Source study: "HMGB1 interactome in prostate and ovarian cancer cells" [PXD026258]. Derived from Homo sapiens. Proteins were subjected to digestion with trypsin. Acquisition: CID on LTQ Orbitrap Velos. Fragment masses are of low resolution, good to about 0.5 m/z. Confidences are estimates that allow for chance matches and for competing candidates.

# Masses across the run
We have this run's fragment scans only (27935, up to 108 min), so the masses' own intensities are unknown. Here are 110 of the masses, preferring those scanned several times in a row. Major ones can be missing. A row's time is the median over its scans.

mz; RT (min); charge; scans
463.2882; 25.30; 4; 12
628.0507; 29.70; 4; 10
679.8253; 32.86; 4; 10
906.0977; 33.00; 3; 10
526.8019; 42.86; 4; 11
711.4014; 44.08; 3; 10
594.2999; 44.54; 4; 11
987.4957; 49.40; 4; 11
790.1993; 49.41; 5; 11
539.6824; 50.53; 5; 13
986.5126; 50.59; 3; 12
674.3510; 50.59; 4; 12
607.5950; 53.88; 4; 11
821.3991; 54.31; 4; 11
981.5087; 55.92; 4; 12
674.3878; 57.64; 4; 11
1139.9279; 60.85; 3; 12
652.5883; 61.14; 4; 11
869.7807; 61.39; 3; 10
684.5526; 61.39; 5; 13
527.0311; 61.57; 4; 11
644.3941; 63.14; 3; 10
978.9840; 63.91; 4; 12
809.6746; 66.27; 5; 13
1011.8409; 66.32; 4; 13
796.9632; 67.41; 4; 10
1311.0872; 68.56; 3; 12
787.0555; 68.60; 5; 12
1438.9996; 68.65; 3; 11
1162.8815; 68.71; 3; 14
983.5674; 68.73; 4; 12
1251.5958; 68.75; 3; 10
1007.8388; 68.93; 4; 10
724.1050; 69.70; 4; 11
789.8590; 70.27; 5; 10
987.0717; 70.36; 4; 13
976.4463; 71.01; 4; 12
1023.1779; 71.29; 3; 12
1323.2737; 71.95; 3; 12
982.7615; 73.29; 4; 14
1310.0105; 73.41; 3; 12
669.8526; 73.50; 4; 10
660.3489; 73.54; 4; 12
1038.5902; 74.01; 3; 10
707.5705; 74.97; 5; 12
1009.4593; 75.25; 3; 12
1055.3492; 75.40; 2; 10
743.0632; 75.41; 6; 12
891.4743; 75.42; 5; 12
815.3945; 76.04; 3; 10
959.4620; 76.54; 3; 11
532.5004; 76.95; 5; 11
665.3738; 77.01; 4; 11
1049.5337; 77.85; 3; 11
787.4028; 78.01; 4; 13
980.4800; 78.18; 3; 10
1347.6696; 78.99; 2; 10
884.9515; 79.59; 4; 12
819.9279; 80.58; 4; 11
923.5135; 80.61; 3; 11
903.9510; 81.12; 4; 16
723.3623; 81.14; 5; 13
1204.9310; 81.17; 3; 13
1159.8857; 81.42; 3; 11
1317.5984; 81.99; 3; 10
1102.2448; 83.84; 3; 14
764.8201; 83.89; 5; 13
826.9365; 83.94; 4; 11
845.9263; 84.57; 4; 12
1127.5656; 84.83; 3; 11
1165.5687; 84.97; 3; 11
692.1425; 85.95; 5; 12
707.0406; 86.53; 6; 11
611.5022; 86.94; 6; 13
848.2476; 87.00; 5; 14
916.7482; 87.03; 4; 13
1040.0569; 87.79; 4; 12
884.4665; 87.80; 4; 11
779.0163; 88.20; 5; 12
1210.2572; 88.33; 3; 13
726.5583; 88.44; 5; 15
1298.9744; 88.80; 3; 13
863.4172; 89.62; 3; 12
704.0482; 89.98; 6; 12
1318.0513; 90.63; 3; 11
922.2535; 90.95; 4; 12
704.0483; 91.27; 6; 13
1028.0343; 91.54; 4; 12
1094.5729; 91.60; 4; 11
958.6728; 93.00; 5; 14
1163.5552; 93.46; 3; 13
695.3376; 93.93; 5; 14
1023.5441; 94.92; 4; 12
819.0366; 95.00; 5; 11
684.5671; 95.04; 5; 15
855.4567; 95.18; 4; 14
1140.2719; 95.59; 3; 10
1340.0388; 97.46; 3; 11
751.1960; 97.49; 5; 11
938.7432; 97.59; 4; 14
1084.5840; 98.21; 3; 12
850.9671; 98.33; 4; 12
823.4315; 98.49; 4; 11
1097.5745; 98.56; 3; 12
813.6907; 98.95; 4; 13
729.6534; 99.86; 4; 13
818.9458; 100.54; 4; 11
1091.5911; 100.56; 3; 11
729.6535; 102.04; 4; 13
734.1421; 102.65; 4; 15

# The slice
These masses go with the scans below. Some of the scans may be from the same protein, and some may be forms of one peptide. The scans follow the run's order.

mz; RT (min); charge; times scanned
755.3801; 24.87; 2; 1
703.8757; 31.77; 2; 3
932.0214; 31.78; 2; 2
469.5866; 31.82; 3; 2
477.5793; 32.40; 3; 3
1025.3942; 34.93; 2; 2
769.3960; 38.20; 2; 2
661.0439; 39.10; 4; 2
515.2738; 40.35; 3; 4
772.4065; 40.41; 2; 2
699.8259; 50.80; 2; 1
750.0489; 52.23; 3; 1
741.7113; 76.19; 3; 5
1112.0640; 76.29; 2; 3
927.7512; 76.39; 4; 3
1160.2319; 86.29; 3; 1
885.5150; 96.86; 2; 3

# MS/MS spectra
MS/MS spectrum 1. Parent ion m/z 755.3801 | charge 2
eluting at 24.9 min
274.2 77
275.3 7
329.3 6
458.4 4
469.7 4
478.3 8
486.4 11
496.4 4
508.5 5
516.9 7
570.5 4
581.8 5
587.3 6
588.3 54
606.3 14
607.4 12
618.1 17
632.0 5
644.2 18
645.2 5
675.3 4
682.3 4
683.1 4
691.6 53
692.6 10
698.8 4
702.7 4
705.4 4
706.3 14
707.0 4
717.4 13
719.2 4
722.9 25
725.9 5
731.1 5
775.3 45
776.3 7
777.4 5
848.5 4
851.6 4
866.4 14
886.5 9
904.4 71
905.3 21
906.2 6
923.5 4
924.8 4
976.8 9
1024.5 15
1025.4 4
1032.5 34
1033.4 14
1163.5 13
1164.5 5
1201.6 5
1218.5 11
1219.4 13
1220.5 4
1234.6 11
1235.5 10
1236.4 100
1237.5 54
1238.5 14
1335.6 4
Putative peptide: KFAMKEMGTPDVR (confidence 0.99)
Labelled peaks:
274.2 77 (y(2))
275.3 7 (?)
329.3 6 (b(3)-H2O)
458.4 4 (?)
469.7 4 (?)
478.3 8 (b(4))
486.4 11 (y(4))
496.4 4 (?)
508.5 5 (?)
516.9 7 (y(9)++)
570.5 4 (?)
581.8 5 (?)
587.3 6 (y(5))
588.3 54 (b(5)-H2O)
606.3 14 (b(5))
607.4 12 (?)
618.1 17 (y(11)++)
632.0 5 (?)
644.2 18 (y(6))
645.2 5 (y(6) isotope)
675.3 4 (?)
682.3 4 (y(12)-H2O++)
683.1 4 (?)
691.6 53 (y(12)++)
692.6 10 (?)
698.8 4 (?)
702.7 4 (?)
705.4 4 (?)
706.3 14 (?)
707.0 4 (?)
717.4 13 (b(6)-H2O)
719.2 4 (?)
722.9 25 (?)
725.9 5 (?)
731.1 5 (?)
775.3 45 (y(7))
776.3 7 (y(7) isotope)
777.4 5 (?)
848.5 4 (?)
851.6 4 (?)
866.4 14 (b(7))
886.5 9 (?)
904.4 71 (y(8))
905.3 21 (y(8) isotope)
906.2 6 (?)
923.5 4 (b(8))
924.8 4 (?)
976.8 9 (?)
1024.5 15 (b(9))
1025.4 4 (b(9) isotope)
1032.5 34 (y(9))
1033.4 14 (y(9) isotope)
1163.5 13 (y(10))
1164.5 5 (y(10) isotope)
1201.6 5 (?)
1218.5 11 (b(11)-H2O)
1219.4 13 (b(11)-NH3)
1220.5 4 (b(11)-NH3 isotope)
1234.6 11 (y(11))
1235.5 10 (y(11) isotope)
1236.4 100 (b(11))
1237.5 54 (b(11) isotope)
1238.5 14 (?)
1335.6 4 (b(12))

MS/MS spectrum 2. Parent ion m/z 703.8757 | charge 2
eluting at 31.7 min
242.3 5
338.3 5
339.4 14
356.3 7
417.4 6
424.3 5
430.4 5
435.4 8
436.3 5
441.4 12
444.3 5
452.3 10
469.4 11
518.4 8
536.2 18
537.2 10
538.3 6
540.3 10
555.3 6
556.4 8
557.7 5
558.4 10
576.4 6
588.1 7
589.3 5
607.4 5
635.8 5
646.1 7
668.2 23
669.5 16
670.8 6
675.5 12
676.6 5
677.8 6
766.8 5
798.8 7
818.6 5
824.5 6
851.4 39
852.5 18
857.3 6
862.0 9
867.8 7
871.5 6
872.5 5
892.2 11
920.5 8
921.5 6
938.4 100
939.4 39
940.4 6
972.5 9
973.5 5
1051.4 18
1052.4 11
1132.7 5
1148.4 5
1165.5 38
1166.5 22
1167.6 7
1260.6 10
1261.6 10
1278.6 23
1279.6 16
Putative peptide: KLNISFPATGCQK (confidence 0.90)
Labelled peaks:
242.3 5 (b(2))
338.3 5 (b(3)-H2O)
339.4 14 (?)
356.3 7 (b(3))
417.4 6 (?)
424.3 5 (?)
430.4 5 (?)
435.4 8 (?)
436.3 5 (?)
441.4 12 (a(4))
444.3 5 (?)
452.3 10 (b(4)-NH3)
469.4 11 (b(4))
518.4 8 (?)
536.2 18 (y(5))
537.2 10 (?)
538.3 6 (?)
540.3 10 (?)
555.3 6 (?)
556.4 8 (b(5))
557.7 5 (?)
558.4 10 (?)
576.4 6 (?)
588.1 7 (?)
589.3 5 (?)
607.4 5 (y(6))
635.8 5 (?)
646.1 7 (?)
668.2 23 (?)
669.5 16 (?)
670.8 6 (?)
675.5 12 (?)
676.6 5 (?)
677.8 6 (?)
766.8 5 (?)
798.8 7 (?)
818.6 5 (?)
824.5 6 (?)
851.4 39 (y(8))
852.5 18 (y(8) isotope)
857.3 6 (?)
862.0 9 (?)
867.8 7 (?)
871.5 6 (b(8))
872.5 5 (?)
892.2 11 (?)
920.5 8 (y(9)-H2O)
921.5 6 (y(9)-H2O isotope)
938.4 100 (y(9))
939.4 39 (y(9) isotope)
940.4 6 (?)
972.5 9 (b(9))
973.5 5 (b(9) isotope)
1051.4 18 (y(10))
1052.4 11 (y(10) isotope)
1132.7 5 (b(11))
1148.4 5 (y(11)-NH3)
1165.5 38 (y(11))
1166.5 22 (y(11) isotope)
1167.6 7 (?)
1260.6 10 (b(12))
1261.6 10 (b(12) isotope)
1278.6 23 (y(12))
1279.6 16 (y(12) isotope)

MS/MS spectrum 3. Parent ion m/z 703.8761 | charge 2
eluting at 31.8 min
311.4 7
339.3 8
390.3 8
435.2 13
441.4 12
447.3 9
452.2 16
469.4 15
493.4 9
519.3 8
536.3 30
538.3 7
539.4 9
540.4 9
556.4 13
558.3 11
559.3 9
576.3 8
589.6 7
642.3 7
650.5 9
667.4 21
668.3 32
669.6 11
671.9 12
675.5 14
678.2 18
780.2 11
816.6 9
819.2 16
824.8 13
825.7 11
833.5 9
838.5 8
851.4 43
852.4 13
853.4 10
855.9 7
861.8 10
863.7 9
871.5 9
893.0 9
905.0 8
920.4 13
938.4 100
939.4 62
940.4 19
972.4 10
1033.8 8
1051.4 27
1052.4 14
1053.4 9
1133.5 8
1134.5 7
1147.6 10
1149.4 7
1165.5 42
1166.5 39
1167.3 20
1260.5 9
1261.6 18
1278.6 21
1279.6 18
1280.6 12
Same precursor as scan 2 and at about the same time. Recurring here: that scan's b(8), b(9), y(5), y(8), y(9), y(10), y(11) and y(12).
Putative peptide: KLNISFPATGCQK (confidence 0.85)
Labelled peaks:
311.4 7 (?)
339.3 8 (?)
390.3 8 (?)
435.2 13 (y(4))
441.4 12 (a(4))
447.3 9 (?)
452.2 16 (b(4)-NH3)
469.4 15 (b(4))
493.4 9 (?)
519.3 8 (y(5)-NH3)
536.3 30 (y(5))
538.3 7 (b(5)-H2O)
539.4 9 (b(5)-NH3)
540.4 9 (?)
556.4 13 (b(5))
558.3 11 (?)
559.3 9 (?)
576.3 8 (?)
589.6 7 (?)
642.3 7 (?)
650.5 9 (?)
667.4 21 (?)
668.3 32 (?)
669.6 11 (?)
671.9 12 (?)
675.5 14 (?)
678.2 18 (?)
780.2 11 (?)
816.6 9 (?)
819.2 16 (?)
824.8 13 (?)
825.7 11 (?)
833.5 9 (?)
838.5 8 (?)
851.4 43 (y(8))
852.4 13 (y(8) isotope)
853.4 10 (?)
855.9 7 (?)
861.8 10 (?)
863.7 9 (?)
871.5 9 (b(8))
893.0 9 (?)
905.0 8 (?)
920.4 13 (y(9)-H2O)
938.4 100 (y(9))
939.4 62 (y(9) isotope)
940.4 19 (?)
972.4 10 (b(9))
1033.8 8 (?)
1051.4 27 (y(10))
1052.4 14 (y(10) isotope)
1053.4 9 (?)
1133.5 8 (?)
1134.5 7 (?)
1147.6 10 (y(11)-H2O)
1149.4 7 (?)
1165.5 42 (y(11))
1166.5 39 (y(11) isotope)
1167.3 20 (?)
1260.5 9 (?)
1261.6 18 (y(12)-NH3)
1278.6 21 (y(12))
1279.6 18 (y(12) isotope)
1280.6 12 (?)

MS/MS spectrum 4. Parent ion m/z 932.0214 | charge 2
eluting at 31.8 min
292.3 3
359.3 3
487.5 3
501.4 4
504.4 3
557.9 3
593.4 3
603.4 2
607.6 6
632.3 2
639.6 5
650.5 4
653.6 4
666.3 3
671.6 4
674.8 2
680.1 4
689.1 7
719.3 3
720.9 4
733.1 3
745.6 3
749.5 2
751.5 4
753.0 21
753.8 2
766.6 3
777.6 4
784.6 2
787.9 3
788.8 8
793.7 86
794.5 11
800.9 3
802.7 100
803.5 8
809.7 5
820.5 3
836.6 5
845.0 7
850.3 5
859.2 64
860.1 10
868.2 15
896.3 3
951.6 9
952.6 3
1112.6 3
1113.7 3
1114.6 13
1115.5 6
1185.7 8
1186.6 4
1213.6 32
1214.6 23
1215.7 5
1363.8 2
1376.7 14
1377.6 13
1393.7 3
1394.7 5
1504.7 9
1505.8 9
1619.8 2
Putative peptide: SRKESYSIYVYKVLK (confidence 0.99)
Labelled peaks:
292.3 3 (?)
359.3 3 (y(3))
487.5 3 (y(4))
501.4 4 (b(4))
504.4 3 (?)
557.9 3 (?)
593.4 3 (?)
603.4 2 (?)
607.6 6 (?)
632.3 2 (y(5)-H2O)
639.6 5 (?)
650.5 4 (y(5))
653.6 4 (?)
666.3 3 (?)
671.6 4 (?)
674.8 2 (?)
680.1 4 (?)
689.1 7 (?)
719.3 3 (?)
720.9 4 (?)
733.1 3 (?)
745.6 3 (?)
749.5 2 (y(6))
751.5 4 (b(6))
753.0 21 (b(12)++)
753.8 2 (?)
766.6 3 (?)
777.6 4 (?)
784.6 2 (?)
787.9 3 (?)
788.8 8 (?)
793.7 86 (b(13)-H2O++)
794.5 11 (?)
800.9 3 (?)
802.7 100 (b(13)++)
803.5 8 (?)
809.7 5 (?)
820.5 3 (?)
836.6 5 (?)
845.0 7 (?)
850.3 5 (?)
859.2 64 (b(14)++)
860.1 10 (?)
868.2 15 (?)
896.3 3 (?)
951.6 9 (b(8))
952.6 3 (b(8) isotope)
1112.6 3 (y(9))
1113.7 3 (?)
1114.6 13 (b(9))
1115.5 6 (b(9) isotope)
1185.7 8 (a(10))
1186.6 4 (?)
1213.6 32 (b(10))
1214.6 23 (b(10) isotope)
1215.7 5 (?)
1363.8 2 (?)
1376.7 14 (b(11))
1377.6 13 (b(11) isotope)
1393.7 3 (?)
1394.7 5 (?)
1504.7 9 (b(12))
1505.8 9 (b(12) isotope)
1619.8 2 (y(13))

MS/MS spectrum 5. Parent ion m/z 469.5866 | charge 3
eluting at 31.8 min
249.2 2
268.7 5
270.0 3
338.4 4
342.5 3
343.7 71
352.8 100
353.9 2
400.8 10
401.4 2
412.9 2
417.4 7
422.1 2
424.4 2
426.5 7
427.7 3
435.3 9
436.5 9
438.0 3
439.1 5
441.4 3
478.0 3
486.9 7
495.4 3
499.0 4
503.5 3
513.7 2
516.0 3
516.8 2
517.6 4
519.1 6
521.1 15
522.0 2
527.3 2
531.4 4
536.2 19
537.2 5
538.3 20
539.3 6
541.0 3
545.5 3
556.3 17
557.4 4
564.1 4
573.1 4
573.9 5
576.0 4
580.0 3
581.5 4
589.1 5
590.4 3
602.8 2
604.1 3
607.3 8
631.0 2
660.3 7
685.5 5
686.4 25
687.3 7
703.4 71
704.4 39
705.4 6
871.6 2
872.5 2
The same neutral mass as scan 3, in a different charge state and at about the same time. The peaks in common include that scan's b(5), b(8), y(4) and y(5).
Putative peptide: KLNISFPATGCQK (confidence 0.90)
Labelled peaks:
249.2 2 (?)
268.7 5 (?)
270.0 3 (?)
338.4 4 (?)
342.5 3 (?)
343.7 71 (?)
352.8 100 (y(7)++)
353.9 2 (?)
400.8 10 (b(7)++)
401.4 2 (?)
412.9 2 (?)
417.4 7 (?)
422.1 2 (?)
424.4 2 (?)
426.5 7 (?)
427.7 3 (?)
435.3 9 (y(4))
436.5 9 (b(8)++)
438.0 3 (?)
439.1 5 (?)
441.4 3 (?)
478.0 3 (?)
486.9 7 (?)
495.4 3 (?)
499.0 4 (?)
503.5 3 (?)
513.7 2 (?)
516.0 3 (?)
516.8 2 (?)
517.6 4 (?)
519.1 6 (?)
521.1 15 (?)
522.0 2 (?)
527.3 2 (?)
531.4 4 (?)
536.2 19 (y(5))
537.2 5 (y(5) isotope)
538.3 20 (b(5)-H2O)
539.3 6 (?)
541.0 3 (?)
545.5 3 (?)
556.3 17 (b(5))
557.4 4 (b(5) isotope)
564.1 4 (?)
573.1 4 (?)
573.9 5 (?)
576.0 4 (?)
580.0 3 (?)
581.5 4 (?)
589.1 5 (?)
590.4 3 (?)
602.8 2 (?)
604.1 3 (?)
607.3 8 (y(6))
631.0 2 (?)
660.3 7 (?)
685.5 5 (?)
686.4 25 (y(7)-H2O or b(6)-NH3)
687.3 7 (?)
703.4 71 (b(6))
704.4 39 (?)
705.4 6 (?)
871.6 2 (b(8))
872.5 2 (?)

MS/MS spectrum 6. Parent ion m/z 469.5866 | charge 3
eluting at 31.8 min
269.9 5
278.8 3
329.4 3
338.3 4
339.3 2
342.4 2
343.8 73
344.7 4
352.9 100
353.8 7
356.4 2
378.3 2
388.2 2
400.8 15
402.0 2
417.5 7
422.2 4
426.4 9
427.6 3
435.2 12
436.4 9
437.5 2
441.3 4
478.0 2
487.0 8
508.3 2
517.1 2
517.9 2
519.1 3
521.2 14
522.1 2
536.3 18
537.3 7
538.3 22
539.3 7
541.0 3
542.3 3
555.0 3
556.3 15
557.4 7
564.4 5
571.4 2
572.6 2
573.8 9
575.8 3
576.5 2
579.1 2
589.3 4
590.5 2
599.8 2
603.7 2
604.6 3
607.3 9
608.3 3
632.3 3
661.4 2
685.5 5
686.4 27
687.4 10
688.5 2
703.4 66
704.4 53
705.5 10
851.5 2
Same precursor as scan 5 and at about the same time. Recurring here: that scan's b(5), b(6), b(7)++, y(4), y(5), y(6) and y(7)++.
Putative peptide: KLNISFPATGCQK (confidence 0.90)
Labelled peaks:
269.9 5 (?)
278.8 3 (?)
329.4 3 (?)
338.3 4 (b(3)-H2O)
339.3 2 (?)
342.4 2 (?)
343.8 73 (?)
344.7 4 (?)
352.9 100 (y(7)++)
353.8 7 (?)
356.4 2 (?)
378.3 2 (?)
388.2 2 (?)
400.8 15 (b(7)++)
402.0 2 (?)
417.5 7 (?)
422.2 4 (?)
426.4 9 (y(8)++)
427.6 3 (?)
435.2 12 (y(4))
436.4 9 (?)
437.5 2 (?)
441.3 4 (?)
478.0 2 (?)
487.0 8 (?)
508.3 2 (?)
517.1 2 (?)
517.9 2 (?)
519.1 3 (?)
521.2 14 (?)
522.1 2 (?)
536.3 18 (y(5))
537.3 7 (y(5) isotope)
538.3 22 (b(5)-H2O)
539.3 7 (?)
541.0 3 (?)
542.3 3 (?)
555.0 3 (?)
556.3 15 (b(5))
557.4 7 (b(5) isotope)
564.4 5 (?)
571.4 2 (?)
572.6 2 (?)
573.8 9 (?)
575.8 3 (?)
576.5 2 (?)
579.1 2 (?)
589.3 4 (?)
590.5 2 (?)
599.8 2 (?)
603.7 2 (?)
604.6 3 (?)
607.3 9 (y(6))
608.3 3 (y(6) isotope)
632.3 3 (?)
661.4 2 (?)
685.5 5 (?)
686.4 27 (y(7)-H2O or b(6)-NH3)
687.4 10 (?)
688.5 2 (?)
703.4 66 (b(6))
704.4 53 (?)
705.5 10 (?)
851.5 2 (y(8))

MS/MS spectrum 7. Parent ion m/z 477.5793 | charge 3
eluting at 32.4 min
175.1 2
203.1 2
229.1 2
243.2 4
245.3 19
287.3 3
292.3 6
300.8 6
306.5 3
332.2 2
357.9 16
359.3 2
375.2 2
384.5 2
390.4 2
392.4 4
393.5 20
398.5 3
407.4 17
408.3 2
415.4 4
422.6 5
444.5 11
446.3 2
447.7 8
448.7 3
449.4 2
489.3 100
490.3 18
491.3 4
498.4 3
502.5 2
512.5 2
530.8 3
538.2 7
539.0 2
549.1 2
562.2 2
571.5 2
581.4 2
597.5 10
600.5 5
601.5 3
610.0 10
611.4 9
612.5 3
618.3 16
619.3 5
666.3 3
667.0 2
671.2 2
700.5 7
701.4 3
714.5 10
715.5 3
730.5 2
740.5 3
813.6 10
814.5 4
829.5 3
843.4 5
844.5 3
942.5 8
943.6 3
Putative peptide: VLRLECVEPNCR (confidence 0.90)
Labelled peaks:
175.1 2 (?)
203.1 2 (?)
229.1 2 (?)
243.2 4 (?)
245.3 19 (y(4)++)
287.3 3 (?)
292.3 6 (?)
300.8 6 (?)
306.5 3 (?)
332.2 2 (?)
357.9 16 (b(6)++)
359.3 2 (?)
375.2 2 (?)
384.5 2 (?)
390.4 2 (?)
392.4 4 (?)
393.5 20 (?)
398.5 3 (?)
407.4 17 (b(7)++)
408.3 2 (?)
415.4 4 (?)
422.6 5 (?)
444.5 11 (?)
446.3 2 (?)
447.7 8 (?)
448.7 3 (?)
449.4 2 (?)
489.3 100 (y(4))
490.3 18 (y(4) isotope)
491.3 4 (?)
498.4 3 (?)
502.5 2 (?)
512.5 2 (?)
530.8 3 (?)
538.2 7 (?)
539.0 2 (?)
549.1 2 (?)
562.2 2 (?)
571.5 2 (?)
581.4 2 (?)
597.5 10 (?)
600.5 5 (?)
601.5 3 (?)
610.0 10 (y(10)++)
611.4 9 (b(5))
612.5 3 (b(5) isotope)
618.3 16 (y(5))
619.3 5 (y(5) isotope)
666.3 3 (y(11)++)
667.0 2 (?)
671.2 2 (?)
700.5 7 (?)
701.4 3 (?)
714.5 10 (b(6))
715.5 3 (b(6) isotope)
730.5 2 (?)
740.5 3 (?)
813.6 10 (b(7))
814.5 4 (b(7) isotope)
829.5 3 (?)
843.4 5 (?)
844.5 3 (?)
942.5 8 (b(8))
943.6 3 (b(8) isotope)

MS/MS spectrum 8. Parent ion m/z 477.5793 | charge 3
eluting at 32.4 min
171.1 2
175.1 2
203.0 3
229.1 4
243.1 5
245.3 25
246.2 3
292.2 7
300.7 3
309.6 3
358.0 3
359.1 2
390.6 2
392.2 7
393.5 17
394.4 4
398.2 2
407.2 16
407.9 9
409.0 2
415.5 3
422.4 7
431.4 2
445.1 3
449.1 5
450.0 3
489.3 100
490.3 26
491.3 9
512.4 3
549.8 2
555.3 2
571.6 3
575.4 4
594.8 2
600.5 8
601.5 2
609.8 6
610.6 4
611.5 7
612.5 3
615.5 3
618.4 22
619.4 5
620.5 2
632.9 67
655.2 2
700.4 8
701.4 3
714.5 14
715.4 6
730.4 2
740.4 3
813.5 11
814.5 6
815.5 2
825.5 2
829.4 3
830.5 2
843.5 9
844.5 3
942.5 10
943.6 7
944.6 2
Same precursor as scan 7 and at about the same time. Shared peaks include that scan's b(5), b(6), b(7), b(8), y(4), y(4)++ and y(5).
Putative peptide: VLRLECVEPNCR (confidence 0.90)
Labelled peaks:
171.1 2 (?)
175.1 2 (y(1))
203.0 3 (?)
229.1 4 (?)
243.1 5 (?)
245.3 25 (y(4)++)
246.2 3 (?)
292.2 7 (?)
300.7 3 (?)
309.6 3 (?)
358.0 3 (?)
359.1 2 (?)
390.6 2 (?)
392.2 7 (y(3))
393.5 17 (?)
394.4 4 (?)
398.2 2 (?)
407.2 16 (b(7)++ or y(10)+++)
407.9 9 (?)
409.0 2 (?)
415.5 3 (?)
422.4 7 (?)
431.4 2 (?)
445.1 3 (?)
449.1 5 (?)
450.0 3 (?)
489.3 100 (y(4))
490.3 26 (y(4) isotope)
491.3 9 (?)
512.4 3 (?)
549.8 2 (?)
555.3 2 (?)
571.6 3 (?)
575.4 4 (?)
594.8 2 (?)
600.5 8 (?)
601.5 2 (?)
609.8 6 (?)
610.6 4 (?)
611.5 7 (b(5))
612.5 3 (b(5) isotope)
615.5 3 (?)
618.4 22 (y(5))
619.4 5 (y(5) isotope)
620.5 2 (?)
632.9 67 (?)
655.2 2 (?)
700.4 8 (?)
701.4 3 (?)
714.5 14 (b(6))
715.4 6 (b(6) isotope)
730.4 2 (?)
740.4 3 (?)
813.5 11 (b(7))
814.5 6 (b(7) isotope)
815.5 2 (?)
825.5 2 (?)
829.4 3 (?)
830.5 2 (?)
843.5 9 (?)
844.5 3 (?)
942.5 10 (b(8))
943.6 7 (b(8) isotope)
944.6 2 (?)

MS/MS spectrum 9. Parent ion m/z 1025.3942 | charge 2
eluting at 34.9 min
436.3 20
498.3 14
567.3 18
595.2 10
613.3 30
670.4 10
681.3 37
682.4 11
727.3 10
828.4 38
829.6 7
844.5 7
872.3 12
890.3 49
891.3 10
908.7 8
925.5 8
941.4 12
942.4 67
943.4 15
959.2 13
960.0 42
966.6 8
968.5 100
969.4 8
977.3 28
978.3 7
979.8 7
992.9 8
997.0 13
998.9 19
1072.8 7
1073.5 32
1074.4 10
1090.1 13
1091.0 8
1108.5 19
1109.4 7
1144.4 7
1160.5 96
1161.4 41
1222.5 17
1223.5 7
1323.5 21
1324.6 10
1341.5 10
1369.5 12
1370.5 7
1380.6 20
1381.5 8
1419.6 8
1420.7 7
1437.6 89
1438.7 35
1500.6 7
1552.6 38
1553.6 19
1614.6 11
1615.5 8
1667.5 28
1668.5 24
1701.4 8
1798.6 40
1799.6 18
Putative peptide: GGHMDDGGYSMNFNMSSSR (confidence 0.99)
Labelled peaks:
436.3 20 (y(4))
498.3 14 (b(5))
567.3 18 (y(5))
595.2 10 (b(6)-H2O)
613.3 30 (b(6))
670.4 10 (b(7))
681.3 37 (y(6))
682.4 11 (y(6) isotope)
727.3 10 (b(8))
828.4 38 (y(7))
829.6 7 (y(7) isotope)
844.5 7 (?)
872.3 12 (b(9)-H2O)
890.3 49 (b(9))
891.3 10 (b(9) isotope)
908.7 8 (?)
925.5 8 (y(8)-NH3)
941.4 12 (?)
942.4 67 (y(8))
943.4 15 (y(8) isotope)
959.2 13 (?)
960.0 42 (?)
966.6 8 (?)
968.5 100 (y(17)++)
969.4 8 (?)
977.3 28 (b(10))
978.3 7 (b(10) isotope)
979.8 7 (?)
992.9 8 (?)
997.0 13 (y(18)++)
998.9 19 (?)
1072.8 7 (?)
1073.5 32 (y(9))
1074.4 10 (y(9) isotope)
1090.1 13 (?)
1091.0 8 (?)
1108.5 19 (b(11))
1109.4 7 (b(11) isotope)
1144.4 7 (?)
1160.5 96 (y(10))
1161.4 41 (y(10) isotope)
1222.5 17 (b(12))
1223.5 7 (b(12) isotope)
1323.5 21 (y(11))
1324.6 10 (y(11) isotope)
1341.5 10 (a(13))
1369.5 12 (b(13))
1370.5 7 (b(13) isotope)
1380.6 20 (y(12))
1381.5 8 (y(12) isotope)
1419.6 8 (y(13)-H2O)
1420.7 7 (?)
1437.6 89 (y(13))
1438.7 35 (y(13) isotope)
1500.6 7 (?)
1552.6 38 (y(14))
1553.6 19 (y(14) isotope)
1614.6 11 (b(15))
1615.5 8 (b(15) isotope)
1667.5 28 (y(15))
1668.5 24 (y(15) isotope)
1701.4 8 (?)
1798.6 40 (y(16))
1799.6 18 (y(16) isotope)

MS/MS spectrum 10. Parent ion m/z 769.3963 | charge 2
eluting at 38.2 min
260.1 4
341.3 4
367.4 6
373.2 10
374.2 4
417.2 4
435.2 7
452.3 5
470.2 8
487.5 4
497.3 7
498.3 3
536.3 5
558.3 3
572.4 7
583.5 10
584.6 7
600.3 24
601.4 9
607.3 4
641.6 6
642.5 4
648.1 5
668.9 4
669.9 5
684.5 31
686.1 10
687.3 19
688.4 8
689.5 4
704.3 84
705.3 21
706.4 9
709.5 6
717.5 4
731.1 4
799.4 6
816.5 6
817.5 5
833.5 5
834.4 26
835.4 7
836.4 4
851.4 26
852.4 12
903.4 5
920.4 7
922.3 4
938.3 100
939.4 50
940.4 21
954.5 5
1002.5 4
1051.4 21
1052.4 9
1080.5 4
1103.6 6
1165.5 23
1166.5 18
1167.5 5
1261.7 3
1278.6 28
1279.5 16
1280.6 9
Relative to scan 5, this peptide measures about 131.04 Da heavier. Shared peaks include that scan's y(4), y(5) and y(6). Shifted by that mass: that scan's b(6) to 834.4 (b(7) here), b(8) to 1002.5 (b(9) here).
Putative peptide: MKLNISFPATGCQK (confidence 0.90)
Labelled peaks:
260.1 4 (b(2))
341.3 4 (?)
367.4 6 (?)
373.2 10 (b(3))
374.2 4 (?)
417.2 4 (?)
435.2 7 (y(4))
452.3 5 (?)
470.2 8 (b(4)-NH3)
487.5 4 (?)
497.3 7 (?)
498.3 3 (?)
536.3 5 (y(5))
558.3 3 (?)
572.4 7 (a(5))
583.5 10 (y(11)++)
584.6 7 (?)
600.3 24 (b(5))
601.4 9 (b(5) isotope)
607.3 4 (y(6))
641.6 6 (?)
642.5 4 (?)
648.1 5 (?)
668.9 4 (?)
669.9 5 (?)
684.5 31 (?)
686.1 10 (?)
687.3 19 (b(6) or y(7)-NH3)
688.4 8 (?)
689.5 4 (?)
704.3 84 (y(7))
705.3 21 (y(7) isotope)
706.4 9 (?)
709.5 6 (?)
717.5 4 (?)
731.1 4 (?)
799.4 6 (?)
816.5 6 (?)
817.5 5 (?)
833.5 5 (?)
834.4 26 (b(7))
835.4 7 (b(7) isotope)
836.4 4 (?)
851.4 26 (y(8))
852.4 12 (y(8) isotope)
903.4 5 (?)
920.4 7 (y(9)-H2O)
922.3 4 (?)
938.3 100 (y(9))
939.4 50 (y(9) isotope)
940.4 21 (?)
954.5 5 (?)
1002.5 4 (b(9))
1051.4 21 (y(10))
1052.4 9 (y(10) isotope)
1080.5 4 (?)
1103.6 6 (b(10))
1165.5 23 (y(11))
1166.5 18 (y(11) isotope)
1167.5 5 (?)
1261.7 3 (?)
1278.6 28 (y(12))
1279.5 16 (y(12) isotope)
1280.6 9 (?)

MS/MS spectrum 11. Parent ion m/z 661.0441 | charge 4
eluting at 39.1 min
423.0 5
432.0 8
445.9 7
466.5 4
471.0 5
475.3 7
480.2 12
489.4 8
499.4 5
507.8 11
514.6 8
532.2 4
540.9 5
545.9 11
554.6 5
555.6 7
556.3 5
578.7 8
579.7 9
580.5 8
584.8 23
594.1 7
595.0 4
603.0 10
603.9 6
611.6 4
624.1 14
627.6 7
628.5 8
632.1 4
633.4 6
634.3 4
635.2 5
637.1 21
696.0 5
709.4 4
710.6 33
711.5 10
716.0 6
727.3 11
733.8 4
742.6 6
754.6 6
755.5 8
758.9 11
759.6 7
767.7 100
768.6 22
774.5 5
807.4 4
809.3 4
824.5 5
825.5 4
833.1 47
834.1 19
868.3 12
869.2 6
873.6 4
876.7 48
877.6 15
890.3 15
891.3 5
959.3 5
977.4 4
Relative to scan 9, this peptide measures about 591.37 Da heavier. Shared peaks include scan 9's b(8), b(9) and b(10).
Putative peptide: GGHMDDGGYSMNFNMSSSRGPLPVK (confidence 0.90)
Labelled peaks:
423.0 5 (?)
432.0 8 (?)
445.9 7 (?)
466.5 4 (?)
471.0 5 (?)
475.3 7 (?)
480.2 12 (b(5)-H2O)
489.4 8 (?)
499.4 5 (?)
507.8 11 (?)
514.6 8 (y(10)++)
532.2 4 (?)
540.9 5 (?)
545.9 11 (?)
554.6 5 (?)
555.6 7 (?)
556.3 5 (?)
578.7 8 (?)
579.7 9 (?)
580.5 8 (?)
584.8 23 (y(16)+++)
594.1 7 (?)
595.0 4 (?)
603.0 10 (?)
603.9 6 (?)
611.6 4 (?)
624.1 14 (?)
627.6 7 (?)
628.5 8 (?)
632.1 4 (?)
633.4 6 (?)
634.3 4 (?)
635.2 5 (?)
637.1 21 (y(12)++)
696.0 5 (?)
709.4 4 (?)
710.6 33 (y(13)++)
711.5 10 (?)
716.0 6 (?)
727.3 11 (b(8))
733.8 4 (?)
742.6 6 (?)
754.6 6 (?)
755.5 8 (?)
758.9 11 (?)
759.6 7 (?)
767.7 100 (y(14)++)
768.6 22 (?)
774.5 5 (?)
807.4 4 (?)
809.3 4 (?)
824.5 5 (?)
825.5 4 (?)
833.1 47 (y(15)++)
834.1 19 (?)
868.3 12 (?)
869.2 6 (?)
873.6 4 (?)
876.7 48 (y(16)++)
877.6 15 (?)
890.3 15 (b(9))
891.3 5 (b(9) isotope)
959.3 5 (?)
977.4 4 (b(10))

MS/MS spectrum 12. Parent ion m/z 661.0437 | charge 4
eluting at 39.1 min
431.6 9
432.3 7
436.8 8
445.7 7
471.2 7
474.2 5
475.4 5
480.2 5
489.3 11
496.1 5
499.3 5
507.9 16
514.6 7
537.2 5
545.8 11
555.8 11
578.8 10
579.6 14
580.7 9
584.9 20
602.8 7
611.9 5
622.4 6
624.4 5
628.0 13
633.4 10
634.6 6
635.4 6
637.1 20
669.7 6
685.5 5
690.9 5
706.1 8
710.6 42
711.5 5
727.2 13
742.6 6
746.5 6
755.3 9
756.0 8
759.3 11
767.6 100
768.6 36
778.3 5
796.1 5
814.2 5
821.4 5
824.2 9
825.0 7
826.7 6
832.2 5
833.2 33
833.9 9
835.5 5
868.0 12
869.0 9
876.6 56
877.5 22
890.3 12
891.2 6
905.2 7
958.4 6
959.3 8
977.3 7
Same precursor as scan 11 and at about the same time. The peaks in common include scan 11's b(9), b(10), y(12)++, y(13)++, y(14)++, y(15)++, y(16)++ and y(16)+++.
Putative peptide: GGHMDDGGYSMNFNMSSSRGPLPVK (confidence 0.90)
Labelled peaks:
431.6 9 (?)
432.3 7 (?)
436.8 8 (?)
445.7 7 (?)
471.2 7 (?)
474.2 5 (?)
475.4 5 (?)
480.2 5 (?)
489.3 11 (b(10)++)
496.1 5 (?)
499.3 5 (?)
507.9 16 (?)
514.6 7 (?)
537.2 5 (?)
545.8 11 (?)
555.8 11 (y(15)+++)
578.8 10 (?)
579.6 14 (?)
580.7 9 (?)
584.9 20 (y(16)+++)
602.8 7 (?)
611.9 5 (?)
622.4 6 (?)
624.4 5 (?)
628.0 13 (y(12)-H2O++)
633.4 10 (?)
634.6 6 (?)
635.4 6 (?)
637.1 20 (y(12)++)
669.7 6 (?)
685.5 5 (?)
690.9 5 (?)
706.1 8 (?)
710.6 42 (y(13)++)
711.5 5 (?)
727.2 13 (b(8))
742.6 6 (?)
746.5 6 (?)
755.3 9 (?)
756.0 8 (?)
759.3 11 (?)
767.6 100 (y(14)++)
768.6 36 (?)
778.3 5 (?)
796.1 5 (?)
814.2 5 (?)
821.4 5 (?)
824.2 9 (?)
825.0 7 (?)
826.7 6 (?)
832.2 5 (?)
833.2 33 (y(15)++)
833.9 9 (?)
835.5 5 (y(8)-H2O)
868.0 12 (?)
869.0 9 (?)
876.6 56 (y(16)++)
877.5 22 (?)
890.3 12 (b(9))
891.2 6 (b(9) isotope)
905.2 7 (?)
958.4 6 (?)
959.3 8 (b(10)-H2O)
977.3 7 (b(10))

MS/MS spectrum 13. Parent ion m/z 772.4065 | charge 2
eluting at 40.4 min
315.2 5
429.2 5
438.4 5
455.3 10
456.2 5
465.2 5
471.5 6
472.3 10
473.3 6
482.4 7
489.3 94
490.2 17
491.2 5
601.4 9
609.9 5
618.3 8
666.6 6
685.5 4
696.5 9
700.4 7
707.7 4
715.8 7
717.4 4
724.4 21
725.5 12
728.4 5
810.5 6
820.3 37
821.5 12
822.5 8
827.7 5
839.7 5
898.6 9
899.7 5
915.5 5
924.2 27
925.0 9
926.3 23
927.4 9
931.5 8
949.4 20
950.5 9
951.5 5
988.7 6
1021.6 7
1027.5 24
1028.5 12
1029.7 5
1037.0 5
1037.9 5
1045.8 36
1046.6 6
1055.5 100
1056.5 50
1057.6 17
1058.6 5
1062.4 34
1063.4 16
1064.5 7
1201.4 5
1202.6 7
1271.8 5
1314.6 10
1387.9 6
Against scan 7, this peptide measures about 113.08 Da heavier. Shared peaks include that scan's y(4), y(5) and y(10)++. Shifted by that mass: scan 7's b(5) to 724.4 (b(6) here), b(8) to 1055.5 (b(9) here).
Putative peptide: IVLRLECVEPNCR (confidence 0.90)
Labelled peaks:
315.2 5 (?)
429.2 5 (?)
438.4 5 (?)
455.3 10 (?)
456.2 5 (?)
465.2 5 (b(4)-NH3)
471.5 6 (?)
472.3 10 (?)
473.3 6 (?)
482.4 7 (b(4))
489.3 94 (y(4))
490.2 17 (y(4) isotope)
491.2 5 (?)
601.4 9 (?)
609.9 5 (y(10)++)
618.3 8 (y(5))
666.6 6 (?)
685.5 4 (?)
696.5 9 (?)
700.4 7 (?)
707.7 4 (?)
715.8 7 (y(12)++)
717.4 4 (y(6))
724.4 21 (b(6))
725.5 12 (b(6) isotope)
728.4 5 (?)
810.5 6 (?)
820.3 37 (y(7))
821.5 12 (y(7) isotope)
822.5 8 (?)
827.7 5 (?)
839.7 5 (?)
898.6 9 (?)
899.7 5 (?)
915.5 5 (?)
924.2 27 (?)
925.0 9 (?)
926.3 23 (?)
927.4 9 (?)
931.5 8 (?)
949.4 20 (y(8))
950.5 9 (y(8) isotope)
951.5 5 (?)
988.7 6 (?)
1021.6 7 (?)
1027.5 24 (?)
1028.5 12 (?)
1029.7 5 (?)
1037.0 5 (?)
1037.9 5 (?)
1045.8 36 (?)
1046.6 6 (?)
1055.5 100 (b(9))
1056.5 50 (b(9) isotope)
1057.6 17 (?)
1058.6 5 (?)
1062.4 34 (y(9))
1063.4 16 (y(9) isotope)
1064.5 7 (?)
1201.4 5 (y(10)-NH3)
1202.6 7 (?)
1271.8 5 (?)
1314.6 10 (y(11)-NH3)
1387.9 6 (?)

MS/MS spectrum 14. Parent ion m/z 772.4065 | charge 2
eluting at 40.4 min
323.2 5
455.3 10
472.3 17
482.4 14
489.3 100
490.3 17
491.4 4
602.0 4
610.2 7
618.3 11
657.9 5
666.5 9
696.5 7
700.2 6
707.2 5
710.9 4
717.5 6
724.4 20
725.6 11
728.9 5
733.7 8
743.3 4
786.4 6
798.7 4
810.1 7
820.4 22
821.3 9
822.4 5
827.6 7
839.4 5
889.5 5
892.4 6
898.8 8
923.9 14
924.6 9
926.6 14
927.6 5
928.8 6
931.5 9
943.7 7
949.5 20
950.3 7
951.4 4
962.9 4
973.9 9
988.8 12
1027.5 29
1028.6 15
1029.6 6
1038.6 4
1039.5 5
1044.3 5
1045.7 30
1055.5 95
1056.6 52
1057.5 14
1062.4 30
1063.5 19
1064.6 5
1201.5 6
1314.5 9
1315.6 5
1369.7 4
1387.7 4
The same precursor as scan 13 and at about the same time. The peaks in common include that scan's b(4), b(6), b(9), y(4), y(5), y(7), y(8) and y(9).
Putative peptide: IVLRLECVEPNCR (confidence 0.90)
Labelled peaks:
323.2 5 (?)
455.3 10 (?)
472.3 17 (y(4)-NH3)
482.4 14 (b(4))
489.3 100 (y(4))
490.3 17 (y(4) isotope)
491.4 4 (?)
602.0 4 (?)
610.2 7 (?)
618.3 11 (y(5))
657.9 5 (?)
666.5 9 (y(11)++)
696.5 7 (a(6))
700.2 6 (?)
707.2 5 (?)
710.9 4 (?)
717.5 6 (?)
724.4 20 (b(6))
725.6 11 (?)
728.9 5 (?)
733.7 8 (?)
743.3 4 (?)
786.4 6 (?)
798.7 4 (?)
810.1 7 (?)
820.4 22 (y(7))
821.3 9 (y(7) isotope)
822.4 5 (?)
827.6 7 (b(7))
839.4 5 (?)
889.5 5 (?)
892.4 6 (?)
898.8 8 (?)
923.9 14 (?)
924.6 9 (?)
926.6 14 (b(8))
927.6 5 (b(8) isotope)
928.8 6 (?)
931.5 9 (y(8)-H2O)
943.7 7 (?)
949.5 20 (y(8))
950.3 7 (y(8) isotope)
951.4 4 (?)
962.9 4 (?)
973.9 9 (?)
988.8 12 (?)
1027.5 29 (?)
1028.6 15 (?)
1029.6 6 (?)
1038.6 4 (b(9)-NH3)
1039.5 5 (?)
1044.3 5 (?)
1045.7 30 (?)
1055.5 95 (b(9))
1056.6 52 (b(9) isotope)
1057.5 14 (?)
1062.4 30 (y(9))
1063.5 19 (y(9) isotope)
1064.6 5 (?)
1201.5 6 (y(10)-NH3)
1314.5 9 (?)
1315.6 5 (?)
1369.7 4 (b(12))
1387.7 4 (?)

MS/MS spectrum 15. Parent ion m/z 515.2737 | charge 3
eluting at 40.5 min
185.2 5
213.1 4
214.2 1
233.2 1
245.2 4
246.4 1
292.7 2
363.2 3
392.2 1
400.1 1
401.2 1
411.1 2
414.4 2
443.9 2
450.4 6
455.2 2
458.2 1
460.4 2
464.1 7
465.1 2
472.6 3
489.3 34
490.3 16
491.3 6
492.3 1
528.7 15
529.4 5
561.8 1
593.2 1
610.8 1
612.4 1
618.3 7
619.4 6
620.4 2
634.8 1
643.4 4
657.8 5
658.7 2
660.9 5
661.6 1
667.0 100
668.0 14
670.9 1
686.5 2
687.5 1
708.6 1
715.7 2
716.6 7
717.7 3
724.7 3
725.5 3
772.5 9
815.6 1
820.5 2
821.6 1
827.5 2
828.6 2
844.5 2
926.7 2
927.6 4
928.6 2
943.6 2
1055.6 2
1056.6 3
Same neutral mass as scan 13, in a different charge state and at about the same time. Recurring here: that scan's b(6), b(9), y(4) and y(5).
Putative peptide: IVLRLECVEPNCR (confidence 0.90)
Labelled peaks:
185.2 5 (a(2))
213.1 4 (b(2))
214.2 1 (?)
233.2 1 (?)
245.2 4 (y(4)++)
246.4 1 (?)
292.7 2 (?)
363.2 3 (?)
392.2 1 (?)
400.1 1 (?)
401.2 1 (?)
411.1 2 (?)
414.4 2 (b(7)++)
443.9 2 (?)
450.4 6 (?)
455.2 2 (?)
458.2 1 (?)
460.4 2 (?)
464.1 7 (b(8)++)
465.1 2 (?)
472.6 3 (?)
489.3 34 (y(4))
490.3 16 (?)
491.3 6 (?)
492.3 1 (?)
528.7 15 (b(9)++)
529.4 5 (?)
561.8 1 (?)
593.2 1 (?)
610.8 1 (?)
612.4 1 (?)
618.3 7 (y(5))
619.4 6 (?)
620.4 2 (?)
634.8 1 (?)
643.4 4 (?)
657.8 5 (?)
658.7 2 (?)
660.9 5 (?)
661.6 1 (?)
667.0 100 (?)
668.0 14 (?)
670.9 1 (?)
686.5 2 (?)
687.5 1 (?)
708.6 1 (?)
715.7 2 (?)
716.6 7 (?)
717.7 3 (?)
724.7 3 (b(6))
725.5 3 (?)
772.5 9 (?)
815.6 1 (?)
820.5 2 (?)
821.6 1 (?)
827.5 2 (b(7))
828.6 2 (?)
844.5 2 (?)
926.7 2 (?)
927.6 4 (?)
928.6 2 (?)
943.6 2 (?)
1055.6 2 (b(9))
1056.6 3 (?)

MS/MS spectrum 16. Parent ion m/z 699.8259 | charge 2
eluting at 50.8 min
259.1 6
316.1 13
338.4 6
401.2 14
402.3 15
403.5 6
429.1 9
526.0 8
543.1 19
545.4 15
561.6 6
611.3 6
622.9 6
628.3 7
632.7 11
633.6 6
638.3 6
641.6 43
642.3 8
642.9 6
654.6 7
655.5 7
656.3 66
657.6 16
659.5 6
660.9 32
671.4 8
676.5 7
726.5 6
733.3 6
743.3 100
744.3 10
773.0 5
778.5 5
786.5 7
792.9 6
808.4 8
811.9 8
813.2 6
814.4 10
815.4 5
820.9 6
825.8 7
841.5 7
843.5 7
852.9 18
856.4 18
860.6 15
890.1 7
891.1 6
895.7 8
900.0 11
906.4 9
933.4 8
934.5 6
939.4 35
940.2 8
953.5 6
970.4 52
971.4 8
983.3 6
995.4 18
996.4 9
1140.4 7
Putative peptide: [+26.0157]-CEGINISGNFYR (confidence 0.40)
Labelled peaks:
259.1 6 (b(2))
316.1 13 (b(3))
338.4 6 (?)
401.2 14 (a(4))
402.3 15 (?)
403.5 6 (?)
429.1 9 (b(4))
526.0 8 (?)
543.1 19 (b(5))
545.4 15 (?)
561.6 6 (?)
611.3 6 (?)
622.9 6 (?)
628.3 7 (a(6))
632.7 11 (?)
633.6 6 (?)
638.3 6 (?)
641.6 43 (?)
642.3 8 (?)
642.9 6 (?)
654.6 7 (?)
655.5 7 (?)
656.3 66 (y(5) or b(6))
657.6 16 (?)
659.5 6 (?)
660.9 32 (?)
671.4 8 (?)
676.5 7 (?)
726.5 6 (?)
733.3 6 (?)
743.3 100 (y(6))
744.3 10 (y(6) isotope)
773.0 5 (?)
778.5 5 (?)
786.5 7 (?)
792.9 6 (?)
808.4 8 (?)
811.9 8 (?)
813.2 6 (?)
814.4 10 (?)
815.4 5 (?)
820.9 6 (?)
825.8 7 (?)
841.5 7 (?)
843.5 7 (?)
852.9 18 (?)
856.4 18 (y(7))
860.6 15 (?)
890.1 7 (?)
891.1 6 (?)
895.7 8 (?)
900.0 11 (?)
906.4 9 (?)
933.4 8 (?)
934.5 6 (?)
939.4 35 (?)
940.2 8 (?)
953.5 6 (y(8)-NH3)
970.4 52 (y(8))
971.4 8 (y(8) isotope)
983.3 6 (?)
995.4 18 (?)
996.4 9 (?)
1140.4 7 (?)

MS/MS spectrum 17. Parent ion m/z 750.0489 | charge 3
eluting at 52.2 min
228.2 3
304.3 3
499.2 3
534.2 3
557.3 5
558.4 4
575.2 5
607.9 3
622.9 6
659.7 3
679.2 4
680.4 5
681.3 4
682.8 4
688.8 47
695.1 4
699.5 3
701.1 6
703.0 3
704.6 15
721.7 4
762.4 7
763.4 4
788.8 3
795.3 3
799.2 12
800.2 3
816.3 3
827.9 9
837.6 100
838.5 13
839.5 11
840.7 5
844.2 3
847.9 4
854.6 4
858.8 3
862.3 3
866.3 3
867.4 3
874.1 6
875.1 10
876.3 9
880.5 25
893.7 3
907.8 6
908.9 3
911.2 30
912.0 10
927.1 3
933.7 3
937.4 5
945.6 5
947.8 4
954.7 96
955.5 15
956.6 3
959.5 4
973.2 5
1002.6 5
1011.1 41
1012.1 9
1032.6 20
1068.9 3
Putative peptide: LNISFPATGCQKLIEVDDER (confidence 0.90)
Labelled peaks:
228.2 3 (b(2))
304.3 3 (?)
499.2 3 (?)
534.2 3 (y(4))
557.3 5 (b(5)-H2O)
558.4 4 (?)
575.2 5 (b(5))
607.9 3 (?)
622.9 6 (?)
659.7 3 (?)
679.2 4 (?)
680.4 5 (?)
681.3 4 (?)
682.8 4 (?)
688.8 47 (?)
695.1 4 (?)
699.5 3 (?)
701.1 6 (?)
703.0 3 (y(12)++)
704.6 15 (?)
721.7 4 (?)
762.4 7 (y(6))
763.4 4 (y(6) isotope)
788.8 3 (?)
795.3 3 (?)
799.2 12 (?)
800.2 3 (?)
816.3 3 (?)
827.9 9 (?)
837.6 100 (y(15)++)
838.5 13 (?)
839.5 11 (?)
840.7 5 (?)
844.2 3 (?)
847.9 4 (?)
854.6 4 (?)
858.8 3 (?)
862.3 3 (?)
866.3 3 (?)
867.4 3 (?)
874.1 6 (?)
875.1 10 (y(7))
876.3 9 (?)
880.5 25 (?)
893.7 3 (?)
907.8 6 (?)
908.9 3 (?)
911.2 30 (y(16)++)
912.0 10 (?)
927.1 3 (?)
933.7 3 (?)
937.4 5 (?)
945.6 5 (?)
947.8 4 (?)
954.7 96 (y(17)++)
955.5 15 (?)
956.6 3 (?)
959.5 4 (?)
973.2 5 (b(18)++)
1002.6 5 (?)
1011.1 41 (y(18)++)
1012.1 9 (?)
1032.6 20 (?)
1068.9 3 (?)

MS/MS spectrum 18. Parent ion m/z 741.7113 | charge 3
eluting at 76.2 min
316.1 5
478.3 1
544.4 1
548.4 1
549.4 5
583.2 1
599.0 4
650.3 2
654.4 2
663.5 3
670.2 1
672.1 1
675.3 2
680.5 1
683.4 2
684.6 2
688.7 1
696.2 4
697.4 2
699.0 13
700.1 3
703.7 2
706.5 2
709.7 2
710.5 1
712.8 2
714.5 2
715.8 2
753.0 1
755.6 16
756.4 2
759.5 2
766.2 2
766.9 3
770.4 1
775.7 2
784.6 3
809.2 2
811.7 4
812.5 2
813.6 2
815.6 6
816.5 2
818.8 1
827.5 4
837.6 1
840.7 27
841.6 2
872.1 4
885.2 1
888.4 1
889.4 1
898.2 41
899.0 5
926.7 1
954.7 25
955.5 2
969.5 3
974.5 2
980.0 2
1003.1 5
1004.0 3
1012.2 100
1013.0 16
Putative peptide: SLDLDGIIAEVKAQYEEMAK (confidence 0.99)
Labelled peaks:
316.1 5 (b(3))
478.3 1 (?)
544.4 1 (?)
548.4 1 (?)
549.4 5 (y(9)++)
583.2 1 (?)
599.0 4 (?)
650.3 2 (?)
654.4 2 (?)
663.5 3 (?)
670.2 1 (?)
672.1 1 (?)
675.3 2 (?)
680.5 1 (?)
683.4 2 (?)
684.6 2 (?)
688.7 1 (?)
696.2 4 (?)
697.4 2 (?)
699.0 13 (y(12)++)
700.1 3 (?)
703.7 2 (?)
706.5 2 (?)
709.7 2 (?)
710.5 1 (?)
712.8 2 (?)
714.5 2 (b(7))
715.8 2 (?)
753.0 1 (?)
755.6 16 (y(13)++)
756.4 2 (?)
759.5 2 (?)
766.2 2 (?)
766.9 3 (?)
770.4 1 (?)
775.7 2 (?)
784.6 3 (?)
809.2 2 (?)
811.7 4 (?)
812.5 2 (?)
813.6 2 (?)
815.6 6 (?)
816.5 2 (?)
818.8 1 (?)
827.5 4 (b(8))
837.6 1 (?)
840.7 27 (y(15)++)
841.6 2 (?)
872.1 4 (?)
885.2 1 (?)
888.4 1 (?)
889.4 1 (?)
898.2 41 (y(16)++ or y(7))
899.0 5 (?)
926.7 1 (?)
954.7 25 (y(17)++)
955.5 2 (?)
969.5 3 (y(8))
974.5 2 (?)
980.0 2 (?)
1003.1 5 (?)
1004.0 3 (?)
1012.2 100 (y(18)++)
1013.0 16 (?)

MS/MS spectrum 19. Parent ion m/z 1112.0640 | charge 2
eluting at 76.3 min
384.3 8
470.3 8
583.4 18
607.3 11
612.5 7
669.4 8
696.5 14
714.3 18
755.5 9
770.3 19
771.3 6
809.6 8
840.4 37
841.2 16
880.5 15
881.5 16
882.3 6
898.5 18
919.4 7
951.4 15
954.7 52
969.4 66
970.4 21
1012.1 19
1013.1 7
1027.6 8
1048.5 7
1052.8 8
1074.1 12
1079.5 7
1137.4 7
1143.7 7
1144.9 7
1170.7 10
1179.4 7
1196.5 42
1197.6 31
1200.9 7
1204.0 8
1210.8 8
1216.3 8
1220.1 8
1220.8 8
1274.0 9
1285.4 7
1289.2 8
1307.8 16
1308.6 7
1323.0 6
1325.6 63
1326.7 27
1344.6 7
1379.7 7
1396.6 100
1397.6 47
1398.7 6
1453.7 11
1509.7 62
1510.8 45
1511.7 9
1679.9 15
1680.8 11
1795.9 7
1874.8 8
Same neutral mass as scan 18, at another charge and at about the same time. Recurring here: scan 18's b(7), y(8), y(13)++, y(15)++, y(17)++ and y(18)++.
Putative peptide: SLDLDGIIAEVKAQYEEMAK (confidence 0.99)
Labelled peaks:
384.3 8 (?)
470.3 8 (?)
583.4 18 (b(6)-H2O)
607.3 11 (y(5))
612.5 7 (?)
669.4 8 (?)
696.5 14 (b(7)-H2O)
714.3 18 (b(7))
755.5 9 (y(13)++)
770.3 19 (y(6))
771.3 6 (y(6) isotope)
809.6 8 (?)
840.4 37 (y(15)++)
841.2 16 (?)
880.5 15 (b(9)-H2O)
881.5 16 (?)
882.3 6 (?)
898.5 18 (b(9))
919.4 7 (?)
951.4 15 (y(8)-H2O)
954.7 52 (y(17)++)
969.4 66 (y(8))
970.4 21 (y(8) isotope)
1012.1 19 (y(18)++)
1013.1 7 (?)
1027.6 8 (b(10))
1048.5 7 (?)
1052.8 8 (?)
1074.1 12 (?)
1079.5 7 (y(9)-H2O)
1137.4 7 (?)
1143.7 7 (?)
1144.9 7 (?)
1170.7 10 (?)
1179.4 7 (?)
1196.5 42 (y(10))
1197.6 31 (y(10) isotope)
1200.9 7 (?)
1204.0 8 (?)
1210.8 8 (?)
1216.3 8 (?)
1220.1 8 (?)
1220.8 8 (?)
1274.0 9 (?)
1285.4 7 (?)
1289.2 8 (?)
1307.8 16 (b(13)-H2O)
1308.6 7 (?)
1323.0 6 (?)
1325.6 63 (y(11))
1326.7 27 (y(11) isotope)
1344.6 7 (?)
1379.7 7 (y(12)-NH3)
1396.6 100 (y(12))
1397.6 47 (y(12) isotope)
1398.7 6 (?)
1453.7 11 (b(14))
1509.7 62 (y(13))
1510.8 45 (y(13) isotope)
1511.7 9 (?)
1679.9 15 (y(15))
1680.8 11 (y(15) isotope)
1795.9 7 (?)
1874.8 8 (b(17))

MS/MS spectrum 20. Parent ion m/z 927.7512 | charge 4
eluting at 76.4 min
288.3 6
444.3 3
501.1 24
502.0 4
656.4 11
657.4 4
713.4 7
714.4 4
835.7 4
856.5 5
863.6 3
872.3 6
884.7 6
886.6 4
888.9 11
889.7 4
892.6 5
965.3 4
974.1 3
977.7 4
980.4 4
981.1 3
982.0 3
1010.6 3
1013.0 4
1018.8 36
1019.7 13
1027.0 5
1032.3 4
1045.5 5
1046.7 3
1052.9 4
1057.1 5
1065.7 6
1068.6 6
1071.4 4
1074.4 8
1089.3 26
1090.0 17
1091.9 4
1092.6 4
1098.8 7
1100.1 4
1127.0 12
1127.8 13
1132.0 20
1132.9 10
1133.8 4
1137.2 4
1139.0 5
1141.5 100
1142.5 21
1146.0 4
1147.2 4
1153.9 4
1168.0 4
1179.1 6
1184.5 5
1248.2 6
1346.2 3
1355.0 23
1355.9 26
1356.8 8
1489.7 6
Putative peptide: SSRLPDIFEAQIAGLRGQLEALQVDGGRLEAELR (confidence 0.99)
Labelled peaks:
288.3 6 (y(2))
444.3 3 (b(4))
501.1 24 (y(9)++)
502.0 4 (?)
656.4 11 (b(6))
657.4 4 (b(6) isotope)
713.4 7 (y(6)-NH3)
714.4 4 (y(6)-NH3 isotope)
835.7 4 (?)
856.5 5 (?)
863.6 3 (?)
872.3 6 (?)
884.7 6 (?)
886.6 4 (y(7))
888.9 11 (y(25)+++)
889.7 4 (?)
892.6 5 (?)
965.3 4 (?)
974.1 3 (?)
977.7 4 (y(18)++)
980.4 4 (?)
981.1 3 (?)
982.0 3 (?)
1010.6 3 (?)
1013.0 4 (?)
1018.8 36 (?)
1019.7 13 (?)
1027.0 5 (b(19)++)
1032.3 4 (?)
1045.5 5 (b(9))
1046.7 3 (?)
1052.9 4 (?)
1057.1 5 (?)
1065.7 6 (?)
1068.6 6 (?)
1071.4 4 (?)
1074.4 8 (b(30)+++)
1089.3 26 (y(30)+++)
1090.0 17 (?)
1091.9 4 (?)
1092.6 4 (?)
1098.8 7 (?)
1100.1 4 (?)
1127.0 12 (b(21)++ or y(31)+++)
1127.8 13 (?)
1132.0 20 (y(21)-H2O++ or y(21)-NH3++)
1132.9 10 (?)
1133.8 4 (?)
1137.2 4 (?)
1139.0 5 (?)
1141.5 100 (?)
1142.5 21 (?)
1146.0 4 (?)
1147.2 4 (?)
1153.9 4 (?)
1168.0 4 (?)
1179.1 6 (?)
1184.5 5 (?)
1248.2 6 (?)
1346.2 3 (?)
1355.0 23 (b(25)++)
1355.9 26 (?)
1356.8 8 (?)
1489.7 6 (b(28)++)

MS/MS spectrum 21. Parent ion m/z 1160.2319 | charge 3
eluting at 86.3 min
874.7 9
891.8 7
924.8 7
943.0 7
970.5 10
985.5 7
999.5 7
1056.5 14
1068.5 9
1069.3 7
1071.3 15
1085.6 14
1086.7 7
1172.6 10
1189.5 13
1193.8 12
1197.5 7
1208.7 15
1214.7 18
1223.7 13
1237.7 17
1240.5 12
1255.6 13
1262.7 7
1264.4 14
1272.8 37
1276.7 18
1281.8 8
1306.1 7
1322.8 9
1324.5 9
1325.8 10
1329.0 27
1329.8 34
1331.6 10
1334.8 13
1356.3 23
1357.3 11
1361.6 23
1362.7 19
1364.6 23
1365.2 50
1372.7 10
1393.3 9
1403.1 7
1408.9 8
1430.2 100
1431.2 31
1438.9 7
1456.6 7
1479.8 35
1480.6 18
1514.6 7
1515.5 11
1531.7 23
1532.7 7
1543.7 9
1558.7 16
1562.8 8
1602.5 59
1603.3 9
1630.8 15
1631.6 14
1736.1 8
Putative peptide: no confident match

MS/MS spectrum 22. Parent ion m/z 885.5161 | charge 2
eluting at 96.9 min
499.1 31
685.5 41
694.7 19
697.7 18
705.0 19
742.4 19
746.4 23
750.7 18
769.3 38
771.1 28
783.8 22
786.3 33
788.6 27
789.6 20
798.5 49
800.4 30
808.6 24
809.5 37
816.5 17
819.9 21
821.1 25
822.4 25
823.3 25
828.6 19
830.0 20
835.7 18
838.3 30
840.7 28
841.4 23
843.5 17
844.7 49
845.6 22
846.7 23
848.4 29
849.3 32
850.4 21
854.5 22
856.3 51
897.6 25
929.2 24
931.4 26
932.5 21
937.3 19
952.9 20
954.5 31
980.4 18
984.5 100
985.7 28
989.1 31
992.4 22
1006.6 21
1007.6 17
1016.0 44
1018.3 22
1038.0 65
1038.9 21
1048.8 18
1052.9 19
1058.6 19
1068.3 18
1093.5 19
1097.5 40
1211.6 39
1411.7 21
Putative peptide: GCIVDANLSVLNLVIVK (confidence 0.90)
Labelled peaks:
499.1 31 (?)
685.5 41 (y(6))
694.7 19 (?)
697.7 18 (?)
705.0 19 (?)
742.4 19 (?)
746.4 23 (?)
750.7 18 (?)
769.3 38 (?)
771.1 28 (?)
783.8 22 (?)
786.3 33 (b(8))
788.6 27 (?)
789.6 20 (?)
798.5 49 (y(7))
800.4 30 (?)
808.6 24 (?)
809.5 37 (?)
816.5 17 (?)
819.9 21 (?)
821.1 25 (?)
822.4 25 (?)
823.3 25 (?)
828.6 19 (?)
830.0 20 (?)
835.7 18 (?)
838.3 30 (?)
840.7 28 (?)
841.4 23 (?)
843.5 17 (?)
844.7 49 (?)
845.6 22 (?)
846.7 23 (?)
848.4 29 (?)
849.3 32 (?)
850.4 21 (?)
854.5 22 (?)
856.3 51 (?)
897.6 25 (y(8))
929.2 24 (?)
931.4 26 (?)
932.5 21 (?)
937.3 19 (?)
952.9 20 (?)
954.5 31 (b(10)-H2O)
980.4 18 (?)
984.5 100 (y(9))
985.7 28 (y(9) isotope)
989.1 31 (?)
992.4 22 (?)
1006.6 21 (?)
1007.6 17 (?)
1016.0 44 (?)
1018.3 22 (?)
1038.0 65 (?)
1038.9 21 (?)
1048.8 18 (?)
1052.9 19 (?)
1058.6 19 (?)
1068.3 18 (?)
1093.5 19 (?)
1097.5 40 (y(10))
1211.6 39 (y(11))
1411.7 21 (b(14))

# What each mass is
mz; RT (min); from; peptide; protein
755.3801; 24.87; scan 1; KFAMKEMGTPDVR; RPL31
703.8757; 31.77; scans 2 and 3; KLNISFPATGCQK; RPS6
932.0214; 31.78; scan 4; SRKESYSIYVYKVLK; H2BC17 (or a close relative)
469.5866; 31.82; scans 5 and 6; KLNISFPATGCQK; RPS6
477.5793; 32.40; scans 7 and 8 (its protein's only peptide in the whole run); VLRLECVEPNCR; RPL36A (or a close relative) (rests on one peptide)
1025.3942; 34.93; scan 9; GGHMDDGGYSMNFNMSSSR; RBMX (or a close relative)
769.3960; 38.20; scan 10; MKLNISFPATGCQK; RPS6
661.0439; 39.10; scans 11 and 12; GGHMDDGGYSMNFNMSSSRGPLPVK; RBMX (or a close relative)
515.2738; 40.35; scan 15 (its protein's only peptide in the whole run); IVLRLECVEPNCR; RPL36A (or a close relative) (rests on one peptide)
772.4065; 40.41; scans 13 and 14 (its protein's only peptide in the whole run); IVLRLECVEPNCR; RPL36A (or a close relative) (rests on one peptide)
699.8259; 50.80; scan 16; [+26.0157]-CEGINISGNFYR (only a guess); RPL13A, if the peptide is right
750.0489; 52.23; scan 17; LNISFPATGCQKLIEVDDER; RPS6
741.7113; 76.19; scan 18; SLDLDGIIAEVKAQYEEMAK; KRT7 (or a close relative)
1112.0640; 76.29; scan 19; SLDLDGIIAEVKAQYEEMAK; KRT7 (or a close relative)
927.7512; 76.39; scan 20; SSRLPDIFEAQIAGLRGQLEALQVDGGRLEAELR; KRT7 (or a close relative)
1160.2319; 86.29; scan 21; unknown; -
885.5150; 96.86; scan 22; GCIVDANLSVLNLVIVK; RPS6

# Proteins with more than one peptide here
- Scans 2, 3, 5, 6, 10, 17 and 22: 4 peptides of Small ribosomal subunit protein eS6 (RPS6, P62753). These scans cover residues 1-22 and 99-115 of its 249 residues.
- Scans 7, 8, 13, 14 and 15: 2 peptides of Large ribosomal subunit protein eL42 (RPL36A, P83881). These scans cover residues 66-78 of its 106 residues. Each could also come from a close relative.
- Scans 9, 11 and 12: 2 peptides of RNA-binding motif protein, X chromosome (RBMX, P38159). These scans cover residues 126-150 of its 391 residues. Each could also come from a close relative.
- Scans 18, 19 and 20: 2 peptides of Keratin, type II cytoskeletal 7 (KRT7, P08729). These scans cover residues 134-167 and 254-273 of its 469 residues.